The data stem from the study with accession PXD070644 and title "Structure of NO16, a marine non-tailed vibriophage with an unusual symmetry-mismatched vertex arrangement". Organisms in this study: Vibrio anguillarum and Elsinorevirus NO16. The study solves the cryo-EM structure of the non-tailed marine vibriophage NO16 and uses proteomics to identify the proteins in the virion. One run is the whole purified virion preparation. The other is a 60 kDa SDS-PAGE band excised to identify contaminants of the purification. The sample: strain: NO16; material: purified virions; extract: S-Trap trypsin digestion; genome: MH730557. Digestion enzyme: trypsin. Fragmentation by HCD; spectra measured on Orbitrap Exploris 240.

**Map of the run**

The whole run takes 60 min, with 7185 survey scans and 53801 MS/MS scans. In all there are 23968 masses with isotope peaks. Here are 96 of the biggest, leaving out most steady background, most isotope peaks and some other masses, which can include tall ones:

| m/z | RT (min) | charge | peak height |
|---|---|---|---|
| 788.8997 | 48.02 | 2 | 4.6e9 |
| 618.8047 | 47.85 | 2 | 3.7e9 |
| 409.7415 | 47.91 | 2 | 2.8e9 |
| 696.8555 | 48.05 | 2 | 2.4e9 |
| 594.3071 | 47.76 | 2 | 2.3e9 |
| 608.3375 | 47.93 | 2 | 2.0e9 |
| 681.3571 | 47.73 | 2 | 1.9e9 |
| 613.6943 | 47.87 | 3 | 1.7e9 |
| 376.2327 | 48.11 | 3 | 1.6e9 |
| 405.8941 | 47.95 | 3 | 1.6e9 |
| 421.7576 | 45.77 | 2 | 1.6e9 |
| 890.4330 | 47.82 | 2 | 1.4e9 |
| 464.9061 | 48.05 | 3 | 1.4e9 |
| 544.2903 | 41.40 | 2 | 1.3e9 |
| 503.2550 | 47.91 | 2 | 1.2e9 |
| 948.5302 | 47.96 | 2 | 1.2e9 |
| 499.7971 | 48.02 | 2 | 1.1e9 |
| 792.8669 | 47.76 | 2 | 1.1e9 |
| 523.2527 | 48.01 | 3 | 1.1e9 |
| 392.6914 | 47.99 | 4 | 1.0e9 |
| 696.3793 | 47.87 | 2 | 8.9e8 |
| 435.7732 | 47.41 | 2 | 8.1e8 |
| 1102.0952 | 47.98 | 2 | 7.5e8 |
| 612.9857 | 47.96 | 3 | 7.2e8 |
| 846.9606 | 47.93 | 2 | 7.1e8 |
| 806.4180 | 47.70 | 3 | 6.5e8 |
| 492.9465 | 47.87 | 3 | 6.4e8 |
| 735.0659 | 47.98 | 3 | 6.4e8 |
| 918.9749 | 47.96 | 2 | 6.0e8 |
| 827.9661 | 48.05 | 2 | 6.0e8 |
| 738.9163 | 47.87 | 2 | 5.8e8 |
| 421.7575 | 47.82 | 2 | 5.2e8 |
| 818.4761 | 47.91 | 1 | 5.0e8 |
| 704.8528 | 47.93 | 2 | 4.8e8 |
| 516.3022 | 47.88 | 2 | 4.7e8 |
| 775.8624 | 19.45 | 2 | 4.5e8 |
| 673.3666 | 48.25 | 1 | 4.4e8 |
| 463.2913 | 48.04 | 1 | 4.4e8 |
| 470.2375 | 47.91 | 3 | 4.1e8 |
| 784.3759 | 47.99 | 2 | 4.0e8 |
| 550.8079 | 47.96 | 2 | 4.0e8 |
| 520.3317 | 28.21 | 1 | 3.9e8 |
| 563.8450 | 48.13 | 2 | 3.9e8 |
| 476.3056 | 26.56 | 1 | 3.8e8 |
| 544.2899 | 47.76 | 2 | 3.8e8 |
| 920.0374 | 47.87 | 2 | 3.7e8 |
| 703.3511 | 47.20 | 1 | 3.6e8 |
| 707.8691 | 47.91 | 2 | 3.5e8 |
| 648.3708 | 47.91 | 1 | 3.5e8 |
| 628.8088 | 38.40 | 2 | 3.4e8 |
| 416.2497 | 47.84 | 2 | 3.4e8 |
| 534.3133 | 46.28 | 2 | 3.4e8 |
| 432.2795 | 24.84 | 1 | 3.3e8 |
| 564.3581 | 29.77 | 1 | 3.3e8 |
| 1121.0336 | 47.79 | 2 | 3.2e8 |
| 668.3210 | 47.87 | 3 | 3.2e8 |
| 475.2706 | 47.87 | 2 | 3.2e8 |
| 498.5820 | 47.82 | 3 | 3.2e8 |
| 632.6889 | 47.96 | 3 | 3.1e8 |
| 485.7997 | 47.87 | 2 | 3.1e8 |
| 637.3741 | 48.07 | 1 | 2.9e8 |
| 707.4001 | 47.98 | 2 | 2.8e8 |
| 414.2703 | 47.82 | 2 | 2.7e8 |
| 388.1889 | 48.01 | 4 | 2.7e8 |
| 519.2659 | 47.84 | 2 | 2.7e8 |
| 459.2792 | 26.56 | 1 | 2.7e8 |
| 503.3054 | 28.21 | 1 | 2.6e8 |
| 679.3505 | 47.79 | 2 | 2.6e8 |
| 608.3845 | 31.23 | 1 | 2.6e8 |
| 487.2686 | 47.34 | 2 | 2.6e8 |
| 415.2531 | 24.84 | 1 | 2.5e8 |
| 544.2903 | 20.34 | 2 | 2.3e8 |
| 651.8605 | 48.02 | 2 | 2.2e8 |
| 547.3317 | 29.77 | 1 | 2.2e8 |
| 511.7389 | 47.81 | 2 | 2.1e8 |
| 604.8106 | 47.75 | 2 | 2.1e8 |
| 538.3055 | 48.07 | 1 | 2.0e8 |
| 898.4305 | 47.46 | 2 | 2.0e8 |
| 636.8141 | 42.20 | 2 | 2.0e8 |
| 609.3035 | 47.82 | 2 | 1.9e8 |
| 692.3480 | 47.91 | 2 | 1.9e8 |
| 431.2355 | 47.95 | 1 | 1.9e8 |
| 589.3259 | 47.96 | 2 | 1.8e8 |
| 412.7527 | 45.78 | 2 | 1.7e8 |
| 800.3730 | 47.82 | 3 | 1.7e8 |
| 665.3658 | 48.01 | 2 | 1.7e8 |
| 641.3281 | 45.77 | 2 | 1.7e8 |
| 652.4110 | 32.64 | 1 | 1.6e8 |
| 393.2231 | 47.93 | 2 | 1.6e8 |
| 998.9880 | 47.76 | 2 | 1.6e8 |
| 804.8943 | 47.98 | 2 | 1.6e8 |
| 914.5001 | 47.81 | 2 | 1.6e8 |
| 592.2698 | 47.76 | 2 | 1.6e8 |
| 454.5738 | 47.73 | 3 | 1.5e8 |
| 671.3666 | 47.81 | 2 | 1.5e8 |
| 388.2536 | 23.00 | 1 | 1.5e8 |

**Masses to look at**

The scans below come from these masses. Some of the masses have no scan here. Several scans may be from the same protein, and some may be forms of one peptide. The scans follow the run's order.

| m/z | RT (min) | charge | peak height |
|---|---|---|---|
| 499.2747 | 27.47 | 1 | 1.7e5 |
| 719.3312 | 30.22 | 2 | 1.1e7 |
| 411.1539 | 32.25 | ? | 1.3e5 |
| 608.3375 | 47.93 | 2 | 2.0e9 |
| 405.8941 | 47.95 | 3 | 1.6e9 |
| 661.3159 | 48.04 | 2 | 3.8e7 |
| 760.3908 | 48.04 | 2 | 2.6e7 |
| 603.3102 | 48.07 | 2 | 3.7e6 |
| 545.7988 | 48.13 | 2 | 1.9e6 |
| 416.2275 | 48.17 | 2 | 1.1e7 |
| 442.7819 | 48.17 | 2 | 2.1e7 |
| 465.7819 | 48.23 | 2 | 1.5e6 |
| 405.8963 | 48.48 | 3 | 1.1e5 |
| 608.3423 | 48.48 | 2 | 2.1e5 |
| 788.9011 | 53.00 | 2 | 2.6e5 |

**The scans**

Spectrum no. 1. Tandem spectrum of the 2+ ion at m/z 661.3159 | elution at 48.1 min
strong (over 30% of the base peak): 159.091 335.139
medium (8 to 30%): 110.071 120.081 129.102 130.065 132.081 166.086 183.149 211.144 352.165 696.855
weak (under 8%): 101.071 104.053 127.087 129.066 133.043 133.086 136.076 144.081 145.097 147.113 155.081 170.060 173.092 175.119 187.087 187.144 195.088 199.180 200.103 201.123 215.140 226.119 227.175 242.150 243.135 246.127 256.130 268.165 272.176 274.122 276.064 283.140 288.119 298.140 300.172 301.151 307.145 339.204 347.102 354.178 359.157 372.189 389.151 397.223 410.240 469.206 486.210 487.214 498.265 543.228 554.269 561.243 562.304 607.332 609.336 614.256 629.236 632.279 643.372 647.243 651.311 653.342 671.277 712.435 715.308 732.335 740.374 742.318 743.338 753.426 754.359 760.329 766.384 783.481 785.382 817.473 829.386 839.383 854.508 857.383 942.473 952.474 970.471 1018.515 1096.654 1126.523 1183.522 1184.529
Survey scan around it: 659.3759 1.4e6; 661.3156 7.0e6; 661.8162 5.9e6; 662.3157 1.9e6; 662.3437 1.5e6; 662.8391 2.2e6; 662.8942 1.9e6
Proposed peptides:
1) GAATADC[Carbamidomethyl]LPIWF [almost certain]
Matched peaks:
ion	m/z
a2	101.071
imm F	120.081
b2	129.066
imm C(cam)	133.043
internal AT-CO	145.097
internal AT-H2O	155.081
imm W	159.091
y1	166.086
internal AT	173.092
internal LP-CO	183.149
b3	200.103
internal LP	211.144
internal C[Carbamidomethyl]L-CO	246.127
internal IW-CO	272.176
internal C[Carbamidomethyl]L	274.122
internal DC[Carbamidomethyl]	276.064
b4-H2O	283.140
internal TAD	288.119
internal IW	300.172
b4	301.151
internal ADC[Carbamidomethyl]	347.102
y2	352.165
b5-H2O	354.178
internal ATAD	359.157
b5	372.189
internal DC[Carbamidomethyl]L	389.151
internal PIW	397.223
b6-H2O	469.206
b6	487.214
y4	562.304
b7-H2O	629.236
b7	647.243
a8	732.335
b8-H2O	742.318
b8	760.329
a9	829.386
b9	857.383
a10	942.473
b10	970.471

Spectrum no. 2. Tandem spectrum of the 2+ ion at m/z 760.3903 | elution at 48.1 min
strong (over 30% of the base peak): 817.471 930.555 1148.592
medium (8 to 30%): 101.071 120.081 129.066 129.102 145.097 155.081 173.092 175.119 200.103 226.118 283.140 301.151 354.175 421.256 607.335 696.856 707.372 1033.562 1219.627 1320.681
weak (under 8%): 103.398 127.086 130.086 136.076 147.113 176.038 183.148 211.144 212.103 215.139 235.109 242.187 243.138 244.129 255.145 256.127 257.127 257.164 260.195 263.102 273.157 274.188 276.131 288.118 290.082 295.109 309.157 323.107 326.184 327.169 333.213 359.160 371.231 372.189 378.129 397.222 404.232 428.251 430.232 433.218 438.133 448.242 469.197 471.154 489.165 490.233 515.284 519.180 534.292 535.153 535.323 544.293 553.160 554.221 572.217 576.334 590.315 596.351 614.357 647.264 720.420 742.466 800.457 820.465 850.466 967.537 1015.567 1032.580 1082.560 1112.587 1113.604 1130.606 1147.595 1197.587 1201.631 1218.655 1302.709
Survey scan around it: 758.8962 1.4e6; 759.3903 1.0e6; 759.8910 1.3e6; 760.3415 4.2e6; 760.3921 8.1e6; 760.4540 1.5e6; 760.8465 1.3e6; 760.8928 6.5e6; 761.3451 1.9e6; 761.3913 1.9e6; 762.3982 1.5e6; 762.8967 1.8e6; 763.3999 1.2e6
Relative to scan 1, this peptide measures about 198.15 Da heavier. The two peak together, so the shorter may have broken off the longer in the ion source. Shared peaks include that scan's b2, b3, b4 and b5.
Proposed peptides:
1) GAATADCLPIWFVR [almost certain]
Matched peaks:
ion	m/z
a2	101.071
imm F	120.081
b2	129.066
internal AT-CO	145.097
internal AT-H2O	155.081
internal AT	173.092
y1	175.119
internal LP-CO	183.148
b3	200.103
internal LP	211.144
internal AAT-H2O	226.118
internal AAT	244.129
y2-NH3	257.164
a4	273.157
y2	274.188
b4-H2O	283.140
internal TAD	288.118
internal ADC	290.082
b4	301.151
b5-H2O	354.175
b5	372.189
internal PIW	397.222
y3-NH3	404.232
y3	421.256
internal PIWF	544.293
b7-H2O	572.217
y4	607.335
y5	720.420
y6	817.471
y7	930.555
y8	1033.562
y9	1148.592
y10	1219.627
y11	1320.681

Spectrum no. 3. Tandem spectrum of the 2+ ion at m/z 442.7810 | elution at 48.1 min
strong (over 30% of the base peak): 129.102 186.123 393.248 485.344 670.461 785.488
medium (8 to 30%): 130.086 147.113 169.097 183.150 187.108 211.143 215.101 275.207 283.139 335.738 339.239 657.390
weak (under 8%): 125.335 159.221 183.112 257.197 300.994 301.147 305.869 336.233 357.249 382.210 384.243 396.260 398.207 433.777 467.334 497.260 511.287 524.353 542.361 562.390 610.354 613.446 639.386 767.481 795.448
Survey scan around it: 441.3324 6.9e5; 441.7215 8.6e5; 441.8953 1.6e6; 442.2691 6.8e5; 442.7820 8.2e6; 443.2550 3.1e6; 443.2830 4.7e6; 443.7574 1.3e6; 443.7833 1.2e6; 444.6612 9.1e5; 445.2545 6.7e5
Proposed peptides:
1) VDGKPIKK [almost certain]
Matched peaks:
ion	m/z
y1-H2O	129.102
y1-NH3	130.086
y1	147.113
internal PI-CO	183.150
internal GK	186.123
a2	187.108
internal PI	211.143
b2	215.101
y2-H2O	257.197
y2	275.207
y6++	335.738
internal KPI	339.239
b4-H2O	382.210
y7-H2O++	384.243
y7++	393.248
internal GKPI	396.260
internal DGKP	398.207
prec-H2O++	433.777
y4-H2O	467.334
y4	485.344
b6	610.354
y5	613.446
y6	670.461
y7-H2O	767.481
y7	785.488

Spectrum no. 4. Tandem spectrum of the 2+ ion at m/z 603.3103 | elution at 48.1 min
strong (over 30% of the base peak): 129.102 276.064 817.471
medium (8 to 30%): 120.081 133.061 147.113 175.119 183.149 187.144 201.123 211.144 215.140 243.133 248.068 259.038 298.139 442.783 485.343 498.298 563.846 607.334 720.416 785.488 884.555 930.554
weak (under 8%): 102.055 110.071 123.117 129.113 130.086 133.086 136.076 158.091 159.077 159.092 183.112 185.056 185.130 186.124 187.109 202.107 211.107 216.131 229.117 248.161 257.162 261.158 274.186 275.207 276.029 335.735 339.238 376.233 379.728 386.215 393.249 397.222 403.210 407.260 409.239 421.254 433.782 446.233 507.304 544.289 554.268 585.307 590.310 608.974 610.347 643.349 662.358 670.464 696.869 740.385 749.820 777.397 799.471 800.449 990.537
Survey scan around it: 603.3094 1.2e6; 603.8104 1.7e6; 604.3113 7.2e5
Compared with scan 2, this peptide measures about 314.16 Da lighter. The two peak together, so the shorter may have broken off the longer in the ion source. Shared peaks include scan 2's y1, y2, y3, y4, y5, y6 and y7.
Proposed peptides:
1) DC[Carbamidomethyl]LPIWFVR [almost certain]
Matched peaks:
ion	m/z
imm F	120.081
imm R	129.113
y1-NH3	158.091
imm W	159.092
y1	175.119
a2	248.068
y2-NH3	257.162
y2	274.186
b2	276.064
internal PIW	397.222
y6++	409.239
y3	421.254
internal PIWF	544.289
y4-NH3	590.310
y4	607.334
y5	720.416
y6-NH3	800.449
y6	817.471
y7	930.554

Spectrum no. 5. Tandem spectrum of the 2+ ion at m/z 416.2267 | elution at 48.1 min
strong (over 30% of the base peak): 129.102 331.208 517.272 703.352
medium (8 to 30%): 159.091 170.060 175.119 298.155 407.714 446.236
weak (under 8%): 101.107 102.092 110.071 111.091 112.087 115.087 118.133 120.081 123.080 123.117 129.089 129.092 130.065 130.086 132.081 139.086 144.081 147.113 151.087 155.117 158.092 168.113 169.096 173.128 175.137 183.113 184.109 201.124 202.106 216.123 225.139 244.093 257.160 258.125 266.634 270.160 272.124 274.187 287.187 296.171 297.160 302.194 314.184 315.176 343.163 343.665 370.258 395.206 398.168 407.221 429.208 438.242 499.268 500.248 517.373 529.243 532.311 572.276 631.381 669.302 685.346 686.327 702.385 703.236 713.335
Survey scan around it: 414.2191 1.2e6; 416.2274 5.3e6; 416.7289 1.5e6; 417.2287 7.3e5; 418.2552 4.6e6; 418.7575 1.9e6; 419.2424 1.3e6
Proposed peptides:
1) KWADGVR [almost certain]
Matched peaks:
ion	m/z
a1	101.107
imm R-NH3	112.087
y1-NH3	158.092
imm W	159.091
y1	175.119
internal ADG	244.093
y2-NH3	257.160
internal WA	258.125
internal DGV	272.124
y2	274.187
a2	287.187
b2-NH3	298.155
y3-NH3	314.184
y3	331.208
internal ADGV	343.163
y6-NH3++	343.665
prec-H2O++	407.221
prec-NH3++	407.714
y4-NH3	429.208
y4	446.236
y5-NH3	500.248
y5	517.272
y6-H2O	685.346
y6-NH3	686.327
y6	703.352

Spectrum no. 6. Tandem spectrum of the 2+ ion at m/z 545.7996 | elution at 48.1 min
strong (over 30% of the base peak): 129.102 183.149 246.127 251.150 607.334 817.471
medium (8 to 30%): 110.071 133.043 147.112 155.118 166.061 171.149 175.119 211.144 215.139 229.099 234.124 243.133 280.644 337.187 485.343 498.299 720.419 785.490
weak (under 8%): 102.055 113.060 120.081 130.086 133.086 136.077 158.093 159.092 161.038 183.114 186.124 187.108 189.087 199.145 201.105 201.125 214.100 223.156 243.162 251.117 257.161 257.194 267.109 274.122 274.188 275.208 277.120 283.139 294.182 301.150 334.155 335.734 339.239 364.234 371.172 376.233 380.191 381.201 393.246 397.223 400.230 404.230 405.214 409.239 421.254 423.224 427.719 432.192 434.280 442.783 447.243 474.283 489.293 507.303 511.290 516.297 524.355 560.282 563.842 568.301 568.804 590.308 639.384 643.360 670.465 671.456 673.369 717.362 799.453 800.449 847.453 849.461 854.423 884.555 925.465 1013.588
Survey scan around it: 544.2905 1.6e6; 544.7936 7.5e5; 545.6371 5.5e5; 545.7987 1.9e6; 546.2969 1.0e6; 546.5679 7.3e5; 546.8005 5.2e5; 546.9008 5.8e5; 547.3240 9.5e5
Against scan 4, this peptide measures about 115.02 Da lighter. The peaks in common include that scan's y1, y2, y3, y4, y5, y6 and y6++.
Proposed peptides:
1) C[Carbamidomethyl]LPIWFVR [highly likely]
Matched peaks:
ion	m/z
imm F	120.081
a1	133.043
y1-NH3	158.093
imm W	159.092
y1	175.119
a2	246.127
y2-NH3	257.161
b2	274.122
y2	274.188
b3	371.172
internal PIW	397.223
y3-NH3	404.230
y6++	409.239
y3	421.254
y4-NH3	590.308
y4	607.334
internal PIWFV	643.360
y5	720.419
y6-NH3	800.449
y6	817.471

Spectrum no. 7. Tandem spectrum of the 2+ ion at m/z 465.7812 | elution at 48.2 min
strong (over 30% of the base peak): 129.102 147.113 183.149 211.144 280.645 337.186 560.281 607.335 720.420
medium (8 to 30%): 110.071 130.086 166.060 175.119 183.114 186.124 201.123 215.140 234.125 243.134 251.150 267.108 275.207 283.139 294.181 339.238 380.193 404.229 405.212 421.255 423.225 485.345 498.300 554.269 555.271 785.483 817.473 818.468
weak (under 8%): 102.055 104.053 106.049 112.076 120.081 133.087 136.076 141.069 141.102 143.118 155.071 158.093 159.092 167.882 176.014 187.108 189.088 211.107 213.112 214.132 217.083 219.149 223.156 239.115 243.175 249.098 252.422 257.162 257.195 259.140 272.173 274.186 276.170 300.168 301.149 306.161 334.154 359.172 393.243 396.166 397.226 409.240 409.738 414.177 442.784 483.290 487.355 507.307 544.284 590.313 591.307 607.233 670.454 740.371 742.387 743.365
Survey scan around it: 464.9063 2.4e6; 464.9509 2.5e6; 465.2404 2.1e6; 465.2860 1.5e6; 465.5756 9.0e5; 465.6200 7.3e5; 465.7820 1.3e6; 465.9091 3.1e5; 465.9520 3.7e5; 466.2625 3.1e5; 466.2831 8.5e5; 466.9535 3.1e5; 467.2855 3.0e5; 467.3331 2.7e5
Against scan 6, this peptide measures about 160.04 Da lighter. The peaks in common include scan 6's y1, y2, y3, y4, y5, y6 and y6++.
Proposed peptides:
1) LPIWFVR [almost certain]
Matched peaks:
ion	m/z
imm F	120.081
y1-NH3	158.093
imm W	159.092
y1	175.119
a2	183.149
b2	211.144
y2-NH3	257.162
y2	274.186
internal PIW	397.226
y3-NH3	404.229
y6++	409.240
y3	421.255
y4-NH3	590.313
y4	607.335
y5	720.420
y6	817.473

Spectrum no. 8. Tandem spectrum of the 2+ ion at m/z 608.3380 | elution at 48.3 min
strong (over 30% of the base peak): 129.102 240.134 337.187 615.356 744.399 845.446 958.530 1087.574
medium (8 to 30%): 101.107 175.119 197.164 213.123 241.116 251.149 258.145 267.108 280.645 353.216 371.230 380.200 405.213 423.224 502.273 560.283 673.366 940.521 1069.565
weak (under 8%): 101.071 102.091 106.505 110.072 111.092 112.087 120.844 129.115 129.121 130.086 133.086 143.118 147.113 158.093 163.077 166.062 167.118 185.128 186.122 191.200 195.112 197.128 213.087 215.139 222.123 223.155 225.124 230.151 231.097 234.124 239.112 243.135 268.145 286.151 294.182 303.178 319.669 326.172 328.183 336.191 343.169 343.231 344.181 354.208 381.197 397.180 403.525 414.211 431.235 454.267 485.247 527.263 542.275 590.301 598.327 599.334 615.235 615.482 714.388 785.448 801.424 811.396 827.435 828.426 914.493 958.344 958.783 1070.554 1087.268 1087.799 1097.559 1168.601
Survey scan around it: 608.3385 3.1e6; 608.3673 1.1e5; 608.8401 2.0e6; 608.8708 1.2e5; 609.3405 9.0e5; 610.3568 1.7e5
Proposed peptides:
1) KELTELAQQR [almost certain]
Matched peaks:
ion	m/z
imm Q	101.071
a1	101.107
imm R-NH3	112.087
imm R	129.115
y1-NH3	158.093
y1	175.119
internal LA	185.128
internal LT-H2O	197.128
internal TE-H2O	213.087
internal LT	215.139
internal EL-H2O	225.124
a2	230.151
internal TE	231.097
b2-H2O	240.134
b2-NH3	241.116
internal EL	243.135
b2	258.145
y2-NH3	286.151
y2	303.178
internal ELT-H2O	326.172
a3	343.231
internal ELT	344.181
b3-H2O	353.216
b3	371.230
y3-NH3	414.211
y7++	423.224
y3	431.235
b4-H2O	454.267
y4-NH3	485.247
y4	502.273
y5-NH3	598.327
prec-H2O++	599.334
y5	615.356
y6	744.399
y7-H2O	827.435
y7-NH3	828.426
y7	845.446
y8-H2O	940.521
y8	958.530
y9-H2O	1069.565
y9-NH3	1070.554
y9	1087.574

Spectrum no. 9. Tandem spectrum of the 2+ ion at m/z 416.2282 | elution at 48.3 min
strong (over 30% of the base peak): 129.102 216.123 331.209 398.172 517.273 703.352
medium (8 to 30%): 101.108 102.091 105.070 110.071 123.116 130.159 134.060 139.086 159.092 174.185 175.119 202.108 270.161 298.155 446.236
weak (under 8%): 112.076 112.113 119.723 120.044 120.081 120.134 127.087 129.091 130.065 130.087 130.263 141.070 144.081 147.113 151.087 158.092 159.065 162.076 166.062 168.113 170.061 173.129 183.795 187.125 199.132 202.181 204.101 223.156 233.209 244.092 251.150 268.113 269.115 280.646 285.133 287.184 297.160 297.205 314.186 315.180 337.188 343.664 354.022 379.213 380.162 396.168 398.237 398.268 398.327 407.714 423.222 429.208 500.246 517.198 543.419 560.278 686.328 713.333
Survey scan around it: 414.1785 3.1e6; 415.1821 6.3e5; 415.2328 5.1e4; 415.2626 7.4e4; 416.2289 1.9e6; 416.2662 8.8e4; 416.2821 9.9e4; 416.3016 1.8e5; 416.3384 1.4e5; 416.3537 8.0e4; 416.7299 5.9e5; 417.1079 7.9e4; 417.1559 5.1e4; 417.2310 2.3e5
The same precursor as scan 5 and at about the same time. Recurring here: that scan's y1, y3, y4, y5 and y6.
Proposed peptides:
1) KWADGVR [almost certain]
Matched peaks:
ion	m/z
a1	101.108
y1-NH3	158.092
imm W	159.092
y1	175.119
internal ADG	244.092
a2	287.184
b2-NH3	298.155
y3-NH3	314.186
b2	315.180
y3	331.209
y6-NH3++	343.664
prec-NH3++	407.714
y4-NH3	429.208
y4	446.236
y5-NH3	500.246
y5	517.273
y6-NH3	686.328
y6	703.352

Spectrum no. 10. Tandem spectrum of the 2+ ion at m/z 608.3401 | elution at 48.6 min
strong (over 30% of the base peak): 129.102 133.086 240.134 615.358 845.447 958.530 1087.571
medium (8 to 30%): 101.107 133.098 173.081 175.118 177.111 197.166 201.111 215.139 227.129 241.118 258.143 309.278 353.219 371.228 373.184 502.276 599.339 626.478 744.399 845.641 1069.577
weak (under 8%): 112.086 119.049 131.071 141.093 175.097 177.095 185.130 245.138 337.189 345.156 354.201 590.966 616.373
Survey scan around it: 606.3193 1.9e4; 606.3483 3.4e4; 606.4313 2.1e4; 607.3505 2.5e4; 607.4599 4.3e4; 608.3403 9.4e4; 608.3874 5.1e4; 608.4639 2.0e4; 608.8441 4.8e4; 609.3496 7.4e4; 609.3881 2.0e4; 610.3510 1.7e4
Same precursor as scan 8 and at about the same time. Shared peaks include scan 8's b3, y1, y4, y5, y6, y7, y8 and y9.
Proposed peptides:
1) KELTELAQQR [almost certain]
Matched peaks:
ion	m/z
a1	101.107
imm R-NH3	112.086
y1	175.118
internal LA	185.130
internal LT	215.139
b2-H2O	240.134
b2-NH3	241.118
b2	258.143
b3-H2O	353.219
b3-NH3	354.201
b3	371.228
y4	502.276
y5	615.358
y6	744.399
y7	845.447
y8	958.530
y9	1087.571

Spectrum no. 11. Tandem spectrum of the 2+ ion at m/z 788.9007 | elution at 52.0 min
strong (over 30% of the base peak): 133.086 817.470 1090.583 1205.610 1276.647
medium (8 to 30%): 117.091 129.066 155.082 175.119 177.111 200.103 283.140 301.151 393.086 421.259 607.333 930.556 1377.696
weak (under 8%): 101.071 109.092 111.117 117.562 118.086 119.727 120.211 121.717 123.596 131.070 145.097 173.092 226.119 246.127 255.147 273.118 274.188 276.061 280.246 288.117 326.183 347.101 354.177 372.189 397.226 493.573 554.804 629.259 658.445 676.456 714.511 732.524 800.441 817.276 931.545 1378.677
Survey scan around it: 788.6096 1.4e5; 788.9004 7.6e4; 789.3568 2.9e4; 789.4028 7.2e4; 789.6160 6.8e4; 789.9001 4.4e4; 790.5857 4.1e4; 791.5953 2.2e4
Compared with scan 2, the neutral mass is about 57.02 Da heavier. Shared peaks include scan 2's b4, b5, y1, y2, y3, y4, y6 and y7. Shifted by that mass: scan 2's y8 to 1090.583, y9 to 1205.610, y10 to 1276.647, y11 to 1377.696.
Proposed peptides:
1) GAATADC[Carbamidomethyl]LPIWFVR [almost certain]
Matched peaks:
ion	m/z
a2	101.071
b2	129.066
internal AT-CO	145.097
internal AT-H2O	155.082
internal AT	173.092
y1	175.119
b3	200.103
y2	274.188
b4-H2O	283.140
internal TAD	288.117
b4	301.151
internal ADC[Carbamidomethyl]	347.101
b5-H2O	354.177
b5	372.189
internal PIW	397.226
y3	421.259
y4	607.333
y6-NH3	800.441
y6	817.470
y7	930.556
y8	1090.583
y9	1205.610
y10	1276.647
y11	1377.696

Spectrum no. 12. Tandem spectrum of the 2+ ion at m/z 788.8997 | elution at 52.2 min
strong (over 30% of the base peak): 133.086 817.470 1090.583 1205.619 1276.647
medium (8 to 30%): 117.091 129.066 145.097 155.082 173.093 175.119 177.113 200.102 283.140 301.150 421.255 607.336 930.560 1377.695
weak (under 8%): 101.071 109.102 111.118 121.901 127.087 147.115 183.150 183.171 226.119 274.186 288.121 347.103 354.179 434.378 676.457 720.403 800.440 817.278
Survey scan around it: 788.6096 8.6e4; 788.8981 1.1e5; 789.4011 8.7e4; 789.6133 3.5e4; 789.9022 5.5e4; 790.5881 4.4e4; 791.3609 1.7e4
Same precursor as scan 11 and at about the same time. The peaks in common include scan 11's y3, y4, y6, y7, y8, y9, y10 and y11.
Proposed peptides:
1) GAATADC[Carbamidomethyl]LPIWFVR [almost certain]
Matched peaks:
ion	m/z
a2	101.071
b2	129.066
internal AT-CO	145.097
internal AT-H2O	155.082
internal AT	173.093
y1	175.119
b3	200.102
y2	274.186
b4-H2O	283.140
b4	301.150
internal ADC[Carbamidomethyl]	347.103
b5-H2O	354.179
y3	421.255
y4	607.336
y6-NH3	800.440
y6	817.470
y7	930.560
y8	1090.583
y9	1205.619
y10	1276.647
y11	1377.695

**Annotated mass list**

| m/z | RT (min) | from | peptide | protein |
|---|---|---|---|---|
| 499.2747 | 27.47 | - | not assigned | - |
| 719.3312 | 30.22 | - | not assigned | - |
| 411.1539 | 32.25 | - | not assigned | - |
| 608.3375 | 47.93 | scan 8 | KELTELAQQR | Viral coat protein P2 N-terminal domain-containing protein (A0AAW4ARE3) |
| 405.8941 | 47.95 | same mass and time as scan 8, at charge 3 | KELTELAQQR | Viral coat protein P2 N-terminal domain-containing protein (A0AAW4ARE3) |
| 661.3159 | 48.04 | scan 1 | GAATADC[Carbamidomethyl]LPIWF | Viral coat protein P2 N-terminal domain-containing protein (A0AAW4ARE3) |
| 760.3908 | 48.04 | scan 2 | GAATADCLPIWFVR | Viral coat protein P2 N-terminal domain-containing protein (A0AAW4ARE3) |
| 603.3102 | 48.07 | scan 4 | DC[Carbamidomethyl]LPIWFVR | Viral coat protein P2 N-terminal domain-containing protein (A0AAW4ARE3) |
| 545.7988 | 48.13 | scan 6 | C[Carbamidomethyl]LPIWFVR | Viral coat protein P2 N-terminal domain-containing protein (A0AAW4ARE3) |
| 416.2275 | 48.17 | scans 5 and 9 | KWADGVR | Viral coat protein P2 N-terminal domain-containing protein (A0AAW4ARE3) |
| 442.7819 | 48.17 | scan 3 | VDGKPIKK | Viral coat protein P2 N-terminal domain-containing protein (A0AAW4ARE3) |
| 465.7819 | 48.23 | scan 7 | LPIWFVR | Viral coat protein P2 N-terminal domain-containing protein (A0AAW4ARE3) |
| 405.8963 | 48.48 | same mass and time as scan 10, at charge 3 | KELTELAQQR | Viral coat protein P2 N-terminal domain-containing protein (A0AAW4ARE3) |
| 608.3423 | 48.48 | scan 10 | KELTELAQQR | Viral coat protein P2 N-terminal domain-containing protein (A0AAW4ARE3) |
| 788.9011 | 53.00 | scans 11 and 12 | GAATADC[Carbamidomethyl]LPIWFVR | Viral coat protein P2 N-terminal domain-containing protein (A0AAW4ARE3) |

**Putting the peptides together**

- Scans 1, 2, 3, 4, 5, 6, 7, 8, 9, 10, 11 and 12: 8 peptides of Viral coat protein P2 N-terminal domain-containing protein (EAY07_15855, A0AAW4ARE3). These scans cover residues 52-65 and 76-99 of its 265 residues.